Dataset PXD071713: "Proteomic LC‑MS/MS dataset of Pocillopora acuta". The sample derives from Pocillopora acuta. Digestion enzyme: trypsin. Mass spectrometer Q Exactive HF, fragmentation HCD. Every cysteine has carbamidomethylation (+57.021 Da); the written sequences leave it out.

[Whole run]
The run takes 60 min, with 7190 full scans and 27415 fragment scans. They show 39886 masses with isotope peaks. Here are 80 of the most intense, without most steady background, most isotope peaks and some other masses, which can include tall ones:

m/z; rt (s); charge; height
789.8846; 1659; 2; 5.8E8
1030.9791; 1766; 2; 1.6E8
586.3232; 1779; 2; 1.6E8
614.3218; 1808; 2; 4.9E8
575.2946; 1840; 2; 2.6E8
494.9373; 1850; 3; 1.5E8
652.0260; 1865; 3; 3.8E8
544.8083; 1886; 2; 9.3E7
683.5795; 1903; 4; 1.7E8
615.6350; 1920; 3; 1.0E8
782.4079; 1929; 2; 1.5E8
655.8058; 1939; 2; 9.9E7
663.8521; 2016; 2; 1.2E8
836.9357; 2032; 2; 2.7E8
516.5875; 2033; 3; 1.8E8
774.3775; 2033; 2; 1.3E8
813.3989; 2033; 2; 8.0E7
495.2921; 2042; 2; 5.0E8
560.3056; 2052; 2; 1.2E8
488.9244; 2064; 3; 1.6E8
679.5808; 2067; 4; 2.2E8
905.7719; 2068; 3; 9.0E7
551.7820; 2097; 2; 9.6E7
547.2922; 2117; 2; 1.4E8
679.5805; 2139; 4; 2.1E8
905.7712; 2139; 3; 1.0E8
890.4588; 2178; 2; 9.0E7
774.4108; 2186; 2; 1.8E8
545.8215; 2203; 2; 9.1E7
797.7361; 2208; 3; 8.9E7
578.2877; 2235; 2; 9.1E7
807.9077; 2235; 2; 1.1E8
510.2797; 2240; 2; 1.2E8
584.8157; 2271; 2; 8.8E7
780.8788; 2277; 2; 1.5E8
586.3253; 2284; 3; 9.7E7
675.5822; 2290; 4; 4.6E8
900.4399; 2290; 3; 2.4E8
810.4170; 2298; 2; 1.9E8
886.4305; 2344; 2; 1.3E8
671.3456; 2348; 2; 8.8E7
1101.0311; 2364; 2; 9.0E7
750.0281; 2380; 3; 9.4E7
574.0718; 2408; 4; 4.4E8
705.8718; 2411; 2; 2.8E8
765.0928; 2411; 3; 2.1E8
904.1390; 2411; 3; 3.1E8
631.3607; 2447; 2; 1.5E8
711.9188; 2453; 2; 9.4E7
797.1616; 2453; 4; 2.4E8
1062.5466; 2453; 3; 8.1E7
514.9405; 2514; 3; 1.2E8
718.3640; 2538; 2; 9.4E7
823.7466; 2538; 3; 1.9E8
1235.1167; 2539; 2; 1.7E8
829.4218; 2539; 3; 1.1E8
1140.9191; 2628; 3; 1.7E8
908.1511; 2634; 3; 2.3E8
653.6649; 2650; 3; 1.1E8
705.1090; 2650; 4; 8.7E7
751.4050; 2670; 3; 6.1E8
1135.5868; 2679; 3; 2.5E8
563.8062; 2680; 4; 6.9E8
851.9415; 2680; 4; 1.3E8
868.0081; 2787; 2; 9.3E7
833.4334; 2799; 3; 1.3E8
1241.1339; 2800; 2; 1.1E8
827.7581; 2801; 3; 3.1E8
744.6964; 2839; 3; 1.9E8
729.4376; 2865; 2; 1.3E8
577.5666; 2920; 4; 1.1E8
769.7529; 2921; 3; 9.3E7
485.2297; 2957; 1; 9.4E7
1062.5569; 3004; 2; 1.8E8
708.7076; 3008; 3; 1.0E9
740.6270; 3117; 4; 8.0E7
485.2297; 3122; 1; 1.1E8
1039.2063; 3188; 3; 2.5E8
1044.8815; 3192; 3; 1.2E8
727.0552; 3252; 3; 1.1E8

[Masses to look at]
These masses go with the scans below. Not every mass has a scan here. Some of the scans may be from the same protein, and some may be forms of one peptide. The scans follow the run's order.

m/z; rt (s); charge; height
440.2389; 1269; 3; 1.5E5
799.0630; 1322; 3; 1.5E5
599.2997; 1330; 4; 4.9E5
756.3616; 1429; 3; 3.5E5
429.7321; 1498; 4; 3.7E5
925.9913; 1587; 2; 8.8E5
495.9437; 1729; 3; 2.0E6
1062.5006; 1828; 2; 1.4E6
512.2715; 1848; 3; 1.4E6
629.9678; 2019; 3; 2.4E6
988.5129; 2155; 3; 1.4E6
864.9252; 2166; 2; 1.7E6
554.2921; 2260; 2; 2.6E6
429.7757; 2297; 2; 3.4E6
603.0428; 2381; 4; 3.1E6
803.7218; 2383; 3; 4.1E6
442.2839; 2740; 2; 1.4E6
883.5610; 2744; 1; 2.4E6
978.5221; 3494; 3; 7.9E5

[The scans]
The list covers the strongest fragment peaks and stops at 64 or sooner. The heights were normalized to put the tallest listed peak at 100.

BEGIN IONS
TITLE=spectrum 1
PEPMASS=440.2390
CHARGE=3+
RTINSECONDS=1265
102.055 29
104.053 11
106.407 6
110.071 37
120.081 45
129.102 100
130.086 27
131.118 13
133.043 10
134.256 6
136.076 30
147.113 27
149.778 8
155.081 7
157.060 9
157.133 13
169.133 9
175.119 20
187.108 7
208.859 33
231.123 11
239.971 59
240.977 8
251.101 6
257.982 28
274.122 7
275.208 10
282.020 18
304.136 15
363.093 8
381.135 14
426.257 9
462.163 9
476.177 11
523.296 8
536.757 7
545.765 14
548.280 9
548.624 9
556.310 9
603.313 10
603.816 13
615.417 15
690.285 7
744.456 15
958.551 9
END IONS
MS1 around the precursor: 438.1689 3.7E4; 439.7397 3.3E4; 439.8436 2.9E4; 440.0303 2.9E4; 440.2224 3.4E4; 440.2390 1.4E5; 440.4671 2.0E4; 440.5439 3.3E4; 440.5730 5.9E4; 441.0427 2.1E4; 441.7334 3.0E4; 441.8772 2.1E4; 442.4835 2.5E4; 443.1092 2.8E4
Labelled peaks:
mz,ion
147.113,y1+ +K
275.208,y2+ +K
615.417,y5+ +VQL
744.456,y6+ +E
958.551,y8+ +DV
523.296,y9++ +S
603.313,y10++ +C
274.122,b2+ +IC
476.177,b4+ +SD
129.102,y1-H2O+
130.086,y1-NH3+
102.055,imm(E)
133.043,imm(C(cam))
603.816,y10++ 13C
Best candidate: ICSDVEVQLKK
Assignment confidence: 99%

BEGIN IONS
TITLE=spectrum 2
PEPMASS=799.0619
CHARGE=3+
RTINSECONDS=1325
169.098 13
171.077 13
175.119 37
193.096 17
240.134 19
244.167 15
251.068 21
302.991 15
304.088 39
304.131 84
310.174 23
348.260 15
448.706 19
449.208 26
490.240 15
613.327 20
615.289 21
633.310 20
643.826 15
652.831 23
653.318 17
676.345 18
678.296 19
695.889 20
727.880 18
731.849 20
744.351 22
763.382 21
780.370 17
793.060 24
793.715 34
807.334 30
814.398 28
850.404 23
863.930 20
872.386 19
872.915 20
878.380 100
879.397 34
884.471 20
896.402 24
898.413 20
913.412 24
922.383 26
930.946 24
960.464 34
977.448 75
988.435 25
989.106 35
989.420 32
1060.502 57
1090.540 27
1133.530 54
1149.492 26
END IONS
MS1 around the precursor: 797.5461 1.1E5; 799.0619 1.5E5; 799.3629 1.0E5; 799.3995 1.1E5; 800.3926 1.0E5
Labelled peaks:
mz,ion
310.174,y2+ +YK
678.296,y5+ +CAH
807.334,y6+ +E
878.380,y7+ +A
977.448,y8+ +V
1090.540,y9+ +L
930.946,y16++
1133.530,y19++ +FEE
633.310,b5+
960.464,b8+ +QAQ
652.831,b11++ +KDT
872.915,y15-NH3++
744.351,b6-NH3+
814.398,b7-H2O+
643.826,b11-H2O++
793.060,p-NH3+++
Best candidate: KFEEVQAQKDTLVAECAHYK via the M+1 peak
Assignment confidence: 90%

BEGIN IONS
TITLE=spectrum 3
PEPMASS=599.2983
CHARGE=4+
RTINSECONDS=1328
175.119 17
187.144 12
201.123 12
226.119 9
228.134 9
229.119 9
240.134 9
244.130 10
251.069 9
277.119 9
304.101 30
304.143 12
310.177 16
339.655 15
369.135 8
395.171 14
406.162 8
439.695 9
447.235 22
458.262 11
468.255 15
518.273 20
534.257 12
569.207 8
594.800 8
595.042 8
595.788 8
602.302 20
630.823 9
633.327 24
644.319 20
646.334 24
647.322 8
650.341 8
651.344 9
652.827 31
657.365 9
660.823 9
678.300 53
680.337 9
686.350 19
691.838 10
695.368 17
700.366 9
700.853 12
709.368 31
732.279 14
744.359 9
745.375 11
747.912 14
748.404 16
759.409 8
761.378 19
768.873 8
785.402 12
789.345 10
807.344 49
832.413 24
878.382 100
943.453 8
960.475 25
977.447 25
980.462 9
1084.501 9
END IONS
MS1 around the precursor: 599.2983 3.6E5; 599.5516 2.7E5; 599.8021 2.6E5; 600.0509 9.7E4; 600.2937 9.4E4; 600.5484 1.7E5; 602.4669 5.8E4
Labelled peaks:
mz,ion
310.177,y2+ +YK
447.235,y3+ +H
518.273,y4+ +A
678.300,y5+ +C
339.655,y5++
807.344,y6+ +E
878.382,y7+ +A
439.695,y7++
977.447,y8+ +V
534.257,b4+
633.327,b5+ +V
761.378,b6+ +Q
832.413,b7+ +A
960.475,b8+ +Q
602.302,b10++ +KD
652.827,b11++ +T
709.368,b12++ +L
395.171,y6-H2O++
744.359,b6-NH3+
943.453,b8-NH3+
644.319,b11-NH3++
700.366,b12-H2O++
700.853,b12-NH3++
594.800,p-H2O++++
595.042,p-NH3++++
201.123,internal-EV-CO
228.134,internal-VQ
229.119,internal-EV
244.130,internal-KD
277.119,internal-FE
369.135,internal-CAH
406.162,internal-FEE
458.262,internal-KDTL
Best candidate: KFEEVQAQKDTLVAECAHYK
Assignment confidence: 99%

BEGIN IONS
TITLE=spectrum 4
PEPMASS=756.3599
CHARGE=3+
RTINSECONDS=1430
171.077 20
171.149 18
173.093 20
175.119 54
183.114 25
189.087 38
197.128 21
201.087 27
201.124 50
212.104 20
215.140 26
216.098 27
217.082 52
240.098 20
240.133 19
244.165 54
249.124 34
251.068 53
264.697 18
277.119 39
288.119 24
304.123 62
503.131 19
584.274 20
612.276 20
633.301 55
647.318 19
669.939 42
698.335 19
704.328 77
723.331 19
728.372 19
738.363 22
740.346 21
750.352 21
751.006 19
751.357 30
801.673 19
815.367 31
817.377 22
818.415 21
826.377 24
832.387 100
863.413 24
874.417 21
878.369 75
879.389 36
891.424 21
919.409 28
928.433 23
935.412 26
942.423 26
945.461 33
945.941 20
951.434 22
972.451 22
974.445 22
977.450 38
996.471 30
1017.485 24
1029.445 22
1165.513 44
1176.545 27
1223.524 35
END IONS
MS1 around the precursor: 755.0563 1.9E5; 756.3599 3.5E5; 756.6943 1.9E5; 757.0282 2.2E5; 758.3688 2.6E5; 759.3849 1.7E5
Labelled peaks:
mz,ion
175.119,y1+ +R
633.301,y5+
704.328,y6+ +A
832.387,y7+ +Q
945.461,y8+ +I
723.331,y18+++
1223.524,b10+
612.276,b10++
815.367,y7-NH3+
928.433,y8-NH3+
171.149,a2+
750.352,p-H2O+++
Best candidate: VVEKEFNM(+15.99)DDVIQASQENR
Assignment confidence: 90%

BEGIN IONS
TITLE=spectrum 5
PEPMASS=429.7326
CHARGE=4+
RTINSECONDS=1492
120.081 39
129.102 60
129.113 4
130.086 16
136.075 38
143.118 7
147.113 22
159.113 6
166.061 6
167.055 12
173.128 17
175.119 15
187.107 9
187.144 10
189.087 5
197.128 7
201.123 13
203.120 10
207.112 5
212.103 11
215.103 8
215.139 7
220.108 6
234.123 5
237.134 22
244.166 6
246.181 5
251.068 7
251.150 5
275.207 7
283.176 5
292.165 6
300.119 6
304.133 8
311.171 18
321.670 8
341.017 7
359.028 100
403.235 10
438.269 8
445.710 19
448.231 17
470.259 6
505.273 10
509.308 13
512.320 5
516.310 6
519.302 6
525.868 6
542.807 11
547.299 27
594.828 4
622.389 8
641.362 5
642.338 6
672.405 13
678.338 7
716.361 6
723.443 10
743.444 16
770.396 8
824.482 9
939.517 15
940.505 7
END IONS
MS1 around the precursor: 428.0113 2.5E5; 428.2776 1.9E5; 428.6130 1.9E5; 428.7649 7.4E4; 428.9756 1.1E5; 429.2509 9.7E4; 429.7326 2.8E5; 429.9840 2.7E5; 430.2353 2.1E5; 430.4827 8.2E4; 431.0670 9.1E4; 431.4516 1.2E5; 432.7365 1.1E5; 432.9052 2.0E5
Labelled peaks:
mz,ion
147.113,y1+ +K
275.207,y2+ +K
438.269,y3+ +Y
509.308,y4+ +A
622.389,y5+ +L
723.443,y6+ +T
824.482,y7+ +T
939.517,y8+ +D
470.259,y8++
237.134,b2+ +VH
448.231,b4+ +PN
547.299,b5+ +V
678.338,b6+ +M
129.102,y1-H2O+
130.086,y1-NH3+
519.302,a5+
311.171,internal-PNV
136.075,imm(Y)
Best candidate: VHPNVMVDTTLAYKK
Assignment confidence: 99%

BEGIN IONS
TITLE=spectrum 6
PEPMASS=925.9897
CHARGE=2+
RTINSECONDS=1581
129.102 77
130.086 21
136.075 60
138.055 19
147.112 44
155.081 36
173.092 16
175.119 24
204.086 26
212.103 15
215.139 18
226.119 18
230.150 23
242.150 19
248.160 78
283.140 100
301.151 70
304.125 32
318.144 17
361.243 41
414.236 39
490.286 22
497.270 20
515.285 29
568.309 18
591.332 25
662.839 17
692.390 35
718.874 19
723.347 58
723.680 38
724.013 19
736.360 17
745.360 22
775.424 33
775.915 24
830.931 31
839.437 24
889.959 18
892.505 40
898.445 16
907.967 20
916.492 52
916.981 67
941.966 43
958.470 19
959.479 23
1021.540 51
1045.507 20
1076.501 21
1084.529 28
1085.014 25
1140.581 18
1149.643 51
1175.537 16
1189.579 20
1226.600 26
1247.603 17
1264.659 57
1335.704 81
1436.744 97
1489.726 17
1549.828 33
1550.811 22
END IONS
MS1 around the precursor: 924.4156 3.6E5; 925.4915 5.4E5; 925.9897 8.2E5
Labelled peaks:
mz,ion
147.112,y1+ +K
248.160,y2+ +T
361.243,y3+ +L
490.286,y4+ +E
591.332,y5+ +T
692.390,y6+ +T
892.505,y8+ +SL
1021.540,y9+ +E
1149.643,y10+ +K
1264.659,y11+ +D
1335.704,y12+ +A
1436.744,y13+ +T
718.874,y13++
1549.828,y14+ +L
775.424,y14++
839.437,y15++ +Q
889.959,y16++ +T
173.092,b2+ +AT
301.151,b3+ +Q
414.236,b4+ +L
515.285,b5+ +T
958.470,b9+
1045.507,b10+ +S
1489.726,b14+
745.360,b14++
129.102,y1-H2O+
130.086,y1-NH3+
230.150,y2-H2O+
830.931,y15-NH3++
155.081,b2-H2O+
283.140,b3-H2O+
497.270,b5-H2O+
568.309,b6-H2O+
1140.581,b11-H2O+
736.360,b14-H2O++
916.492,p-H2O++
916.981,p-NH3++
215.139,internal-LT
242.150,internal-QL
959.479,b9+ 13C
Best candidate: ATQLTADKESLTTELTK via the M+1 peak
Assignment confidence: 99%

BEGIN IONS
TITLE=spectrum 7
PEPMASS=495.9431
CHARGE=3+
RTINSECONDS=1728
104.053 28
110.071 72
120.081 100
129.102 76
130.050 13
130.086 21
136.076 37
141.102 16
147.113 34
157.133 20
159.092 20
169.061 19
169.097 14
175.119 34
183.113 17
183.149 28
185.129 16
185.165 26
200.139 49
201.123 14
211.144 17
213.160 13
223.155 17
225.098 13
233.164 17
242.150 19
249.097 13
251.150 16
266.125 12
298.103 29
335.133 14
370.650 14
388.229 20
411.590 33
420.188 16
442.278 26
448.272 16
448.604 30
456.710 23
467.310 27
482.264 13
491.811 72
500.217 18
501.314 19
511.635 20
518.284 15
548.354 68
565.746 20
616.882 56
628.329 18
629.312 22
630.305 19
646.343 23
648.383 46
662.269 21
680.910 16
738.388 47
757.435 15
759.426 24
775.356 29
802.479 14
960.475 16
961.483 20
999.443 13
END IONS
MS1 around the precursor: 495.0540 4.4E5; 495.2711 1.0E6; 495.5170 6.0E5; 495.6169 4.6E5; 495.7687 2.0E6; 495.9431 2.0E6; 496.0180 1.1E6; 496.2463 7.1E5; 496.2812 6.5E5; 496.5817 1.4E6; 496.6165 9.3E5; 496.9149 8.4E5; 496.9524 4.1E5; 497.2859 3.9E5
Labelled peaks:
mz,ion
147.113,y1+ +K
518.284,y4+ +EEL
646.343,y5+ +Q
759.426,y6+ +L
628.329,b5+
129.102,y1-H2O+
130.086,y1-NH3+
629.312,y5-NH3+
482.264,b4-H2O+
Best candidate: EKEIQVLQEELK
Assignment confidence: 90%

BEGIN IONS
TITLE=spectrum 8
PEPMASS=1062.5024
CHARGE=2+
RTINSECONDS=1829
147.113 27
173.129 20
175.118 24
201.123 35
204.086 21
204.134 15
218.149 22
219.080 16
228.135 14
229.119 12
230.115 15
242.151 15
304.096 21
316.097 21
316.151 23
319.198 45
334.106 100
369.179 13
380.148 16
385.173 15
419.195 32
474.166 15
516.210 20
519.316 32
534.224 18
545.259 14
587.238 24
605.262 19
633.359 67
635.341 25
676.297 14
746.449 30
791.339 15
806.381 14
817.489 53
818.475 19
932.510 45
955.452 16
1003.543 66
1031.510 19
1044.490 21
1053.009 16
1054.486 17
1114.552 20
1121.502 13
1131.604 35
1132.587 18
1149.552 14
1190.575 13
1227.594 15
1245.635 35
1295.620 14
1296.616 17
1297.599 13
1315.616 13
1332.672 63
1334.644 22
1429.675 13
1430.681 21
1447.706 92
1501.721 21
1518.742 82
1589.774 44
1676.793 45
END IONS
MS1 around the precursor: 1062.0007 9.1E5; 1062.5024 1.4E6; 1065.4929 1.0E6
Labelled peaks:
mz,ion
147.113,y1+ +K
218.149,y2+ +A
319.198,y3+ +T
519.316,y5+ +SL
633.359,y6+ +N
746.449,y7+ +L
817.489,y8+ +A
932.510,y9+ +D
1003.543,y10+ +A
1131.604,y11+ +Q
1245.635,y12+ +N
1332.672,y13+ +S
1447.706,y14+ +D
1518.742,y15+ +A
1589.774,y16+ +A
1676.793,y17+ +S
219.080,b2+ +MS
334.106,b3+ +D
534.224,b5+ +LS
605.262,b6+ +A
676.297,b7+ +A
791.339,b8+ +D
201.123,y2-NH3+
1429.675,y14-H2O+
1430.681,y14-NH3+
1501.721,y15-NH3+
316.097,b3-H2O+
516.210,b5-H2O+
1053.009,p-H2O++
228.135,internal-LN
229.119,internal-DL
230.115,internal-SAA
316.151,internal-SDL
Best candidate: MSDLSAADSNQADALNSLTAK via the M+1 peak
Assignment confidence: 99%

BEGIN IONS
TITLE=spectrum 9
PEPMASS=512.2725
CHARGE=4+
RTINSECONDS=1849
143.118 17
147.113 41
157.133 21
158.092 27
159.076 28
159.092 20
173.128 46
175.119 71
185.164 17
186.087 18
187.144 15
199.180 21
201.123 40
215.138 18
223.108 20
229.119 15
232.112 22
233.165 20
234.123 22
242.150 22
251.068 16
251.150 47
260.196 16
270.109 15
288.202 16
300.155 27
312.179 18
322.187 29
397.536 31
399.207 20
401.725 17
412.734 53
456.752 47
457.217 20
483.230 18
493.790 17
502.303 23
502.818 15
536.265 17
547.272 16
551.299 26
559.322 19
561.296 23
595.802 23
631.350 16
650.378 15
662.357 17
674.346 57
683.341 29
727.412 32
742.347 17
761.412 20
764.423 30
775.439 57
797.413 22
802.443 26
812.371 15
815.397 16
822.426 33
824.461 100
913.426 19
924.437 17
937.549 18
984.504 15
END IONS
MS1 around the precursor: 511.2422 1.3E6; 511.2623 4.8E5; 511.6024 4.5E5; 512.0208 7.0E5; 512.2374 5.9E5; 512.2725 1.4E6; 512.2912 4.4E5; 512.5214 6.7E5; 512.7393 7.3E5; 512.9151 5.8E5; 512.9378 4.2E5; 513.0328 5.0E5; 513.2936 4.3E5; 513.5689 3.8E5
Labelled peaks:
mz,ion
175.119,y1+ +R
288.202,y2+ +L
559.322,y5+ +AEA
674.346,y6+ +D
802.443,y7+ +K
401.725,y7++
493.790,y9++ +AL
551.299,y10++ +D
159.076,b2+ +GT
797.413,b8+
399.207,b8++
158.092,y1-NH3+
300.155,internal-DAL
Best candidate: GTLKPADNFDALKDAEALR via the M+1 peak
Assignment confidence: 99%

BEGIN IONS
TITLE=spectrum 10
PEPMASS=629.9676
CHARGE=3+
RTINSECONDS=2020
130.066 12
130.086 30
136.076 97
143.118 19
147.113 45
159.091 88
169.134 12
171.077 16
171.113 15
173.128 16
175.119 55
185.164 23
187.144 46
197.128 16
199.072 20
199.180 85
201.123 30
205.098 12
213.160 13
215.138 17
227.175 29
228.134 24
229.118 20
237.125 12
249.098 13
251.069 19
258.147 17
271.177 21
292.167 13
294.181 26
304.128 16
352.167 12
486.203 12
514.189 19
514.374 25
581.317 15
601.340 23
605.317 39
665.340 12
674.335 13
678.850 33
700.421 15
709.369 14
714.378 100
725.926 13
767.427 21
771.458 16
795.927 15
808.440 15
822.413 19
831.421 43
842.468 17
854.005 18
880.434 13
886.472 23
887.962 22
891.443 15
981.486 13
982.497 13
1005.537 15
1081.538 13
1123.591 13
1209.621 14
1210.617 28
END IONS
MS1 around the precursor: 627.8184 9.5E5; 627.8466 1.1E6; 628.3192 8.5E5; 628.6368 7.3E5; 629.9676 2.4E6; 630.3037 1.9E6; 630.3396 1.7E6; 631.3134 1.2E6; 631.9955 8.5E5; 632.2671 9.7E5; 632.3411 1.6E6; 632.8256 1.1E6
Labelled peaks:
mz,ion
147.113,y1+ +K
714.378,y7+
842.468,y8+ +K
1005.537,y9+ +Y
1209.621,y11+ +GF
605.317,y11++
678.850,y12++ +F
130.086,y1-NH3+
258.147,y2-H2O+
130.066,y2-NH3++
199.072,b2-H2O+
514.189,b4-H2O+
352.167,internal-FGF
136.076,imm(Y)
159.091,imm(W)
Best candidate: ESEWFGFYKPGQGVEK
Assignment confidence: 90%

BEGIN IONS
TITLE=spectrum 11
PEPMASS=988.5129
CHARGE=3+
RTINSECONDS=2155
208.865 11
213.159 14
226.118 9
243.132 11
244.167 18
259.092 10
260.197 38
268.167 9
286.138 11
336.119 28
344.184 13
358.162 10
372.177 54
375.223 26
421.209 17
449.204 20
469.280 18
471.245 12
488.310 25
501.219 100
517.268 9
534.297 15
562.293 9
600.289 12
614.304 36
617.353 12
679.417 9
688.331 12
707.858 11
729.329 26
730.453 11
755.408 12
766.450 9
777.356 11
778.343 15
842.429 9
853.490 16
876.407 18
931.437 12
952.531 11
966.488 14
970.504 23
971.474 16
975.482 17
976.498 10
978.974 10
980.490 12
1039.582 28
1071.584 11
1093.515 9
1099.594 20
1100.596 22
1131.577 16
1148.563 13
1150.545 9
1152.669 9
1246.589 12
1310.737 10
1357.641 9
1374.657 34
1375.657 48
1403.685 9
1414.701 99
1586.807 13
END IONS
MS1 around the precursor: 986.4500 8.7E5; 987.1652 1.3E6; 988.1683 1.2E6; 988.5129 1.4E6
Labelled peaks:
mz,ion
244.167,y2+ +PK
469.280,y4+ +PQ
679.417,y6+ +PL
766.450,y7+ +S
853.490,y8+ +S
1039.582,y10+ +SV
1152.669,y11+ +I
213.159,b2+ +VI
Best candidate: VIIYNYDVSNDQQQQISVSSPLPQPK via the M+3 peak
Assignment confidence: 70%
Close rivals: VIIYNYDVSN(+0.98)DQQQQISVSSPLPQPK via the M+2 peak (prob. 5%); VIIYN(+0.98)YDVSNDQQQQISVSSPLPQPK via the M+2 peak (prob. 5%)
Deamidation and a 13C precursor both add about 1 Da.

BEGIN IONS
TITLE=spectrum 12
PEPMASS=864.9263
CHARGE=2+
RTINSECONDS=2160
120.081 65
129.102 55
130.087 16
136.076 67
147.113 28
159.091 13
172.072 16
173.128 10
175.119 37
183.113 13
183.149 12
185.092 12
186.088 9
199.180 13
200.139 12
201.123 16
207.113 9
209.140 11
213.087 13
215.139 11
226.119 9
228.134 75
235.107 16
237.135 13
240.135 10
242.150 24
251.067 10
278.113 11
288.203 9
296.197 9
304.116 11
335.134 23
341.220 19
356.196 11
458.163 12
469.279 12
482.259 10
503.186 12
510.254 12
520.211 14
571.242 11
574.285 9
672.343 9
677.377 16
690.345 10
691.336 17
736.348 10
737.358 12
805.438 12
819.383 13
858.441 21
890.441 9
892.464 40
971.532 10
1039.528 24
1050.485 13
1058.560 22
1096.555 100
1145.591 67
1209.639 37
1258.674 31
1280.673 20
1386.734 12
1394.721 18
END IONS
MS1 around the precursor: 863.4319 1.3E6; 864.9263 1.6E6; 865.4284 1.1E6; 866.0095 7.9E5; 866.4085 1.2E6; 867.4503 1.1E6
Labelled peaks:
mz,ion
175.119,y1+ +R
288.203,y2+ +L
677.377,y6+
805.438,y7+ +Q
892.464,y8+ +S
1039.528,y9+ +F
1096.555,y10+ +G
1209.639,y11+ +L
1280.673,y12+ +A
1394.721,y13+ +N
172.072,b2+ +NG
335.134,b3+ +Y
520.211,b5+ +NA
503.186,b5-NH3+
819.383,b8-H2O+
242.150,internal-ALG
356.196,internal-NALG
120.081,imm(F)
136.076,imm(Y)
Best candidate: NGYNALGFSQGGQFLR
Assignment confidence: 99%

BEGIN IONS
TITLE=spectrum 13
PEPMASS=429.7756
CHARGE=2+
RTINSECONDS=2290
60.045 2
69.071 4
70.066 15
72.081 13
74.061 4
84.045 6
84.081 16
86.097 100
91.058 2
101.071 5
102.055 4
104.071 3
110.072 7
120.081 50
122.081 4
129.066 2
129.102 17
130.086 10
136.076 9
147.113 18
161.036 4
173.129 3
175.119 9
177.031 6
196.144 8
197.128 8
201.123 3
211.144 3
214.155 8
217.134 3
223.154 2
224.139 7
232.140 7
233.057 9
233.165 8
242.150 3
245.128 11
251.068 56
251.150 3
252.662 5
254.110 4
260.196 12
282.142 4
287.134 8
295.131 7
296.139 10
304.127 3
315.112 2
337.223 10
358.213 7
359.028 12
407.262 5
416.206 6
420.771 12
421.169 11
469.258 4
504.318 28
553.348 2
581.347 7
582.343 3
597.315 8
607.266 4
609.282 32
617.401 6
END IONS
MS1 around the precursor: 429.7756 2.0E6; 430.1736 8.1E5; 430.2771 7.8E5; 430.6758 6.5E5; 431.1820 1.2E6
Labelled peaks:
mz,ion
147.113,y1+ +K
260.196,y2+ +L
407.262,y3+ +F
504.318,y4+ +P
252.662,y4++
617.401,y5+ +I
242.150,b2+ +QI
129.102,y1-H2O+
130.086,y1-NH3+
224.139,b2-H2O+
337.223,b3-H2O+
581.347,b5-H2O+
101.071,a1+
214.155,a2+
420.771,p-H2O++
211.144,internal-IP
217.134,internal-PF-CO
245.128,internal-PF
358.213,internal-IPF
70.066,imm(P)
84.045,imm(Q-NH3)
84.081,imm(K-NH3)
86.097,imm(L/I)
120.081,imm(F)
Best candidate: QIIPFLK
Assignment confidence: 99%

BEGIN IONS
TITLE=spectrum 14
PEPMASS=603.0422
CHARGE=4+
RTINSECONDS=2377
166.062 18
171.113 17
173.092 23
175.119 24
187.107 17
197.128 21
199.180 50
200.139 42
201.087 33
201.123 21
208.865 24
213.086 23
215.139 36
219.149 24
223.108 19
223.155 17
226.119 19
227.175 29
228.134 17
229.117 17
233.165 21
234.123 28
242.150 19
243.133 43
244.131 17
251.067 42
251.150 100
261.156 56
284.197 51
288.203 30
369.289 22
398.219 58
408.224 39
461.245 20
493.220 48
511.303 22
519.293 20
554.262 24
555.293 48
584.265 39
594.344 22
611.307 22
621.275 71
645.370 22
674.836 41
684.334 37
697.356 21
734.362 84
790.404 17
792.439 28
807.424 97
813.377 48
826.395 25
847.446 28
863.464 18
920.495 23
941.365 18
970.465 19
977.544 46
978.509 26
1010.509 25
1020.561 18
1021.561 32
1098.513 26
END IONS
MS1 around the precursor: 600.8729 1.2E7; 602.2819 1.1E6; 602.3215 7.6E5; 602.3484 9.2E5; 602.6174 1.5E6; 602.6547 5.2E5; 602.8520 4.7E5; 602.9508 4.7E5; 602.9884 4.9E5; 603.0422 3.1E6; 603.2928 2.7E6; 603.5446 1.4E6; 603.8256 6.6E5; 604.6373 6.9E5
Labelled peaks:
mz,ion
261.156,y2+ +NK
408.224,y3+ +F
555.293,y4+ +F
684.334,y5+ +E
813.377,y6+ +E
251.150,b2+ +LH
398.219,b3+ +F
511.303,b4+ +L
970.465,b9+
554.262,b10++ +H
674.836,b12++ +LQ
244.131,y2-NH3+
594.344,b5-H2O+
223.155,a2+
Best candidate: LHFLTADGDHLQFTEEFFNK
Assignment confidence: 99%

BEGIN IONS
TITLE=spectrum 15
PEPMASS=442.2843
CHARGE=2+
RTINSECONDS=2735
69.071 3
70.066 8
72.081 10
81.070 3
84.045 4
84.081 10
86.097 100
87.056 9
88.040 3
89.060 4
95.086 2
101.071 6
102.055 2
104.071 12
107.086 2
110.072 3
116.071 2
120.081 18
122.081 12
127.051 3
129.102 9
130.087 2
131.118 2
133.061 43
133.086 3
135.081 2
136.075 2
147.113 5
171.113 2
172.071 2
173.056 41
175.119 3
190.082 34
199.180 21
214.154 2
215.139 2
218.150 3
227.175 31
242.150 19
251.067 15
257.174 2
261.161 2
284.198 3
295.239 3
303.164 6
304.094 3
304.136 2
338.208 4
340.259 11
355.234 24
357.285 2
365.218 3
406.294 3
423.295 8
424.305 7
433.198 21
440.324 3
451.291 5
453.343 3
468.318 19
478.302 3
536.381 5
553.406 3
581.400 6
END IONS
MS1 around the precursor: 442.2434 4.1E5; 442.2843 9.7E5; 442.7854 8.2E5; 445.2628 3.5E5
Labelled peaks:
mz,ion
133.061,y1+ +N
190.082,y2+ +G
303.164,y3+ +L
227.175,b2+ +IL
340.259,b3+ +L
468.318,b4+ +Q
581.400,b5+ +L
172.071,y2-H2O+
173.056,y2-NH3+
451.291,b4-NH3+
199.180,a2+
440.324,a4+
553.406,a5+
171.113,internal-LG
214.154,internal-LQ-CO
242.150,internal-LQ
284.198,internal-LLG
355.234,internal-LLQ
84.045,imm(Q-NH3)
86.097,imm(L/I)
87.056,imm(N)
101.071,imm(Q)
Best candidate: ILLQLLGN
Assignment confidence: 98%

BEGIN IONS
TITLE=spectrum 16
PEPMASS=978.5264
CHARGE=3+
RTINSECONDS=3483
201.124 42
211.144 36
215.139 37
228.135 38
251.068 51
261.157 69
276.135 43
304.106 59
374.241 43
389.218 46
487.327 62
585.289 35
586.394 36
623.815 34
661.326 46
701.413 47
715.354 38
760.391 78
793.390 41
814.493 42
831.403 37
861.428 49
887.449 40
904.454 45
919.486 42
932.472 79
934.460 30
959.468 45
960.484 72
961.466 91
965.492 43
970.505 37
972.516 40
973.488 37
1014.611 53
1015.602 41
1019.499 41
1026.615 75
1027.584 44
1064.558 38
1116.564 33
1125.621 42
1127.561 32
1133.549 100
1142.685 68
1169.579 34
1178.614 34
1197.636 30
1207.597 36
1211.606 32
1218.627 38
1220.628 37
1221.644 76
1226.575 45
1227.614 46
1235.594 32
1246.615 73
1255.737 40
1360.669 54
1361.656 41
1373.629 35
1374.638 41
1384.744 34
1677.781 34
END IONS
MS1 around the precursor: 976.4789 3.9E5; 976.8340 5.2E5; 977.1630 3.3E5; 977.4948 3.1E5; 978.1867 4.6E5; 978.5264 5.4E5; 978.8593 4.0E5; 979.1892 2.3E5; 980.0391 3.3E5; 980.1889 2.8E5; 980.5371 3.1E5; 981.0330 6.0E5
Labelled peaks:
mz,ion
261.157,y2+ +NK
374.241,y3+ +L
487.327,y4+ +L
586.394,y5+ +V
701.413,y6+ +D
814.493,y7+ +I
1014.611,y9+ +SL
1142.685,y10+ +Q
1255.737,y11+ +I
201.124,b3++ +RLM
661.326,b5+ +EM
760.391,b6+ +V
861.428,b7+ +T
932.472,b8+ +A
1019.499,b9+ +S
1133.549,b10+ +N
1246.615,b11+ +L
623.815,b11++
1360.669,b12+ +N
1677.781,b15+ +STE
1116.564,b20++
715.354,b13-H2O++
1384.744,b25-H2O++
1218.627,a11+
972.516,p-NH3+++
228.135,internal-NL
Best candidate: RLMEMVTASNLNSTEIQSLIDVLLNK via the M+1 peak
Assignment confidence: 99%

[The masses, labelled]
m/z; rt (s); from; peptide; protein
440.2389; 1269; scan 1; ICSDVEVQLKK; Annexin (A0AAU9WXR4)
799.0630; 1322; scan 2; KFEEVQAQKDTLVAECAHYK via the M+1 peak; Annexin (A0AAU9WXR4)
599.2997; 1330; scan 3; KFEEVQAQKDTLVAECAHYK; Annexin (A0AAU9WXR4)
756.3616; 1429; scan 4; VVEKEFNM(+15.99)DDVIQASQENR; -
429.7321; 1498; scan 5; VHPNVMVDTTLAYKK; Annexin (A0AAU9WXR4)
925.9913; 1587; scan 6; ATQLTADKESLTTELTK via the M+1 peak; Annexin (A0AAU9WXR4)
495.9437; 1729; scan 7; EKEIQVLQEELK; Annexin (A0AAU9WXR4)
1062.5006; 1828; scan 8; MSDLSAADSNQADALNSLTAK via the M+1 peak; Annexin (A0AAU9WXR4)
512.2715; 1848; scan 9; GTLKPADNFDALKDAEALR via the M+1 peak; Annexin (A0AAU9WXR4)
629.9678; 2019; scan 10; ESEWFGFYKPGQGVEK; Palmitoyl-protein thioesterase 1 (A0AAU9WC20)
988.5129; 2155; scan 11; VIIYNYDVSNDQQQQISVSSPLPQPK via the M+3 peak (uncertain); Uncharacterized protein (A0A3M6TC91)
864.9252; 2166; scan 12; NGYNALGFSQGGQFLR; Palmitoyl-protein thioesterase 1 (A0AAU9WC20)
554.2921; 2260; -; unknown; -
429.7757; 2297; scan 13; QIIPFLK; Palmitoyl-protein thioesterase 1 (A0AAU9WC20)
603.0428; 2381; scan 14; LHFLTADGDHLQFTEEFFNK; Palmitoyl-protein thioesterase 1 (A0AAU9WC20)
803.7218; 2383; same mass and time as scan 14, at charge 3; LHFLTADGDHLQFTEEFFNK; Palmitoyl-protein thioesterase 1 (A0AAU9WC20)
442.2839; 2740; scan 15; ILLQLLGN; Annexin (A0AAU9WXR4)
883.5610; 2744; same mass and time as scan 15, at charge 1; ILLQLLGN; Annexin (A0AAU9WXR4)
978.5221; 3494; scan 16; RLMEMVTASNLNSTEIQSLIDVLLNK via the M+1 peak; Annexin (A0AAU9WXR4)

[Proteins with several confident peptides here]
- Scans 1, 2, 3, 5, 6, 7, 8, 9, 15 and 16: 9 peptides of Annexin (PMEA_00013081, A0AAU9WXR4, Pocillopora meandrina). These scans cover residues 230-255, 389-405, 494-514, 528-538, 547-558, 766-780, 805-824, 1116-1134 and 1419-1426 of its 1426 residues.
- Scans 10, 12, 13 and 14: 4 peptides of Palmitoyl-protein thioesterase 1 (PMEA_00002915, A0AAU9WC20, Pocillopora meandrina). These scans cover residues 101-116, 234-249 and 274-300 of its 300 residues.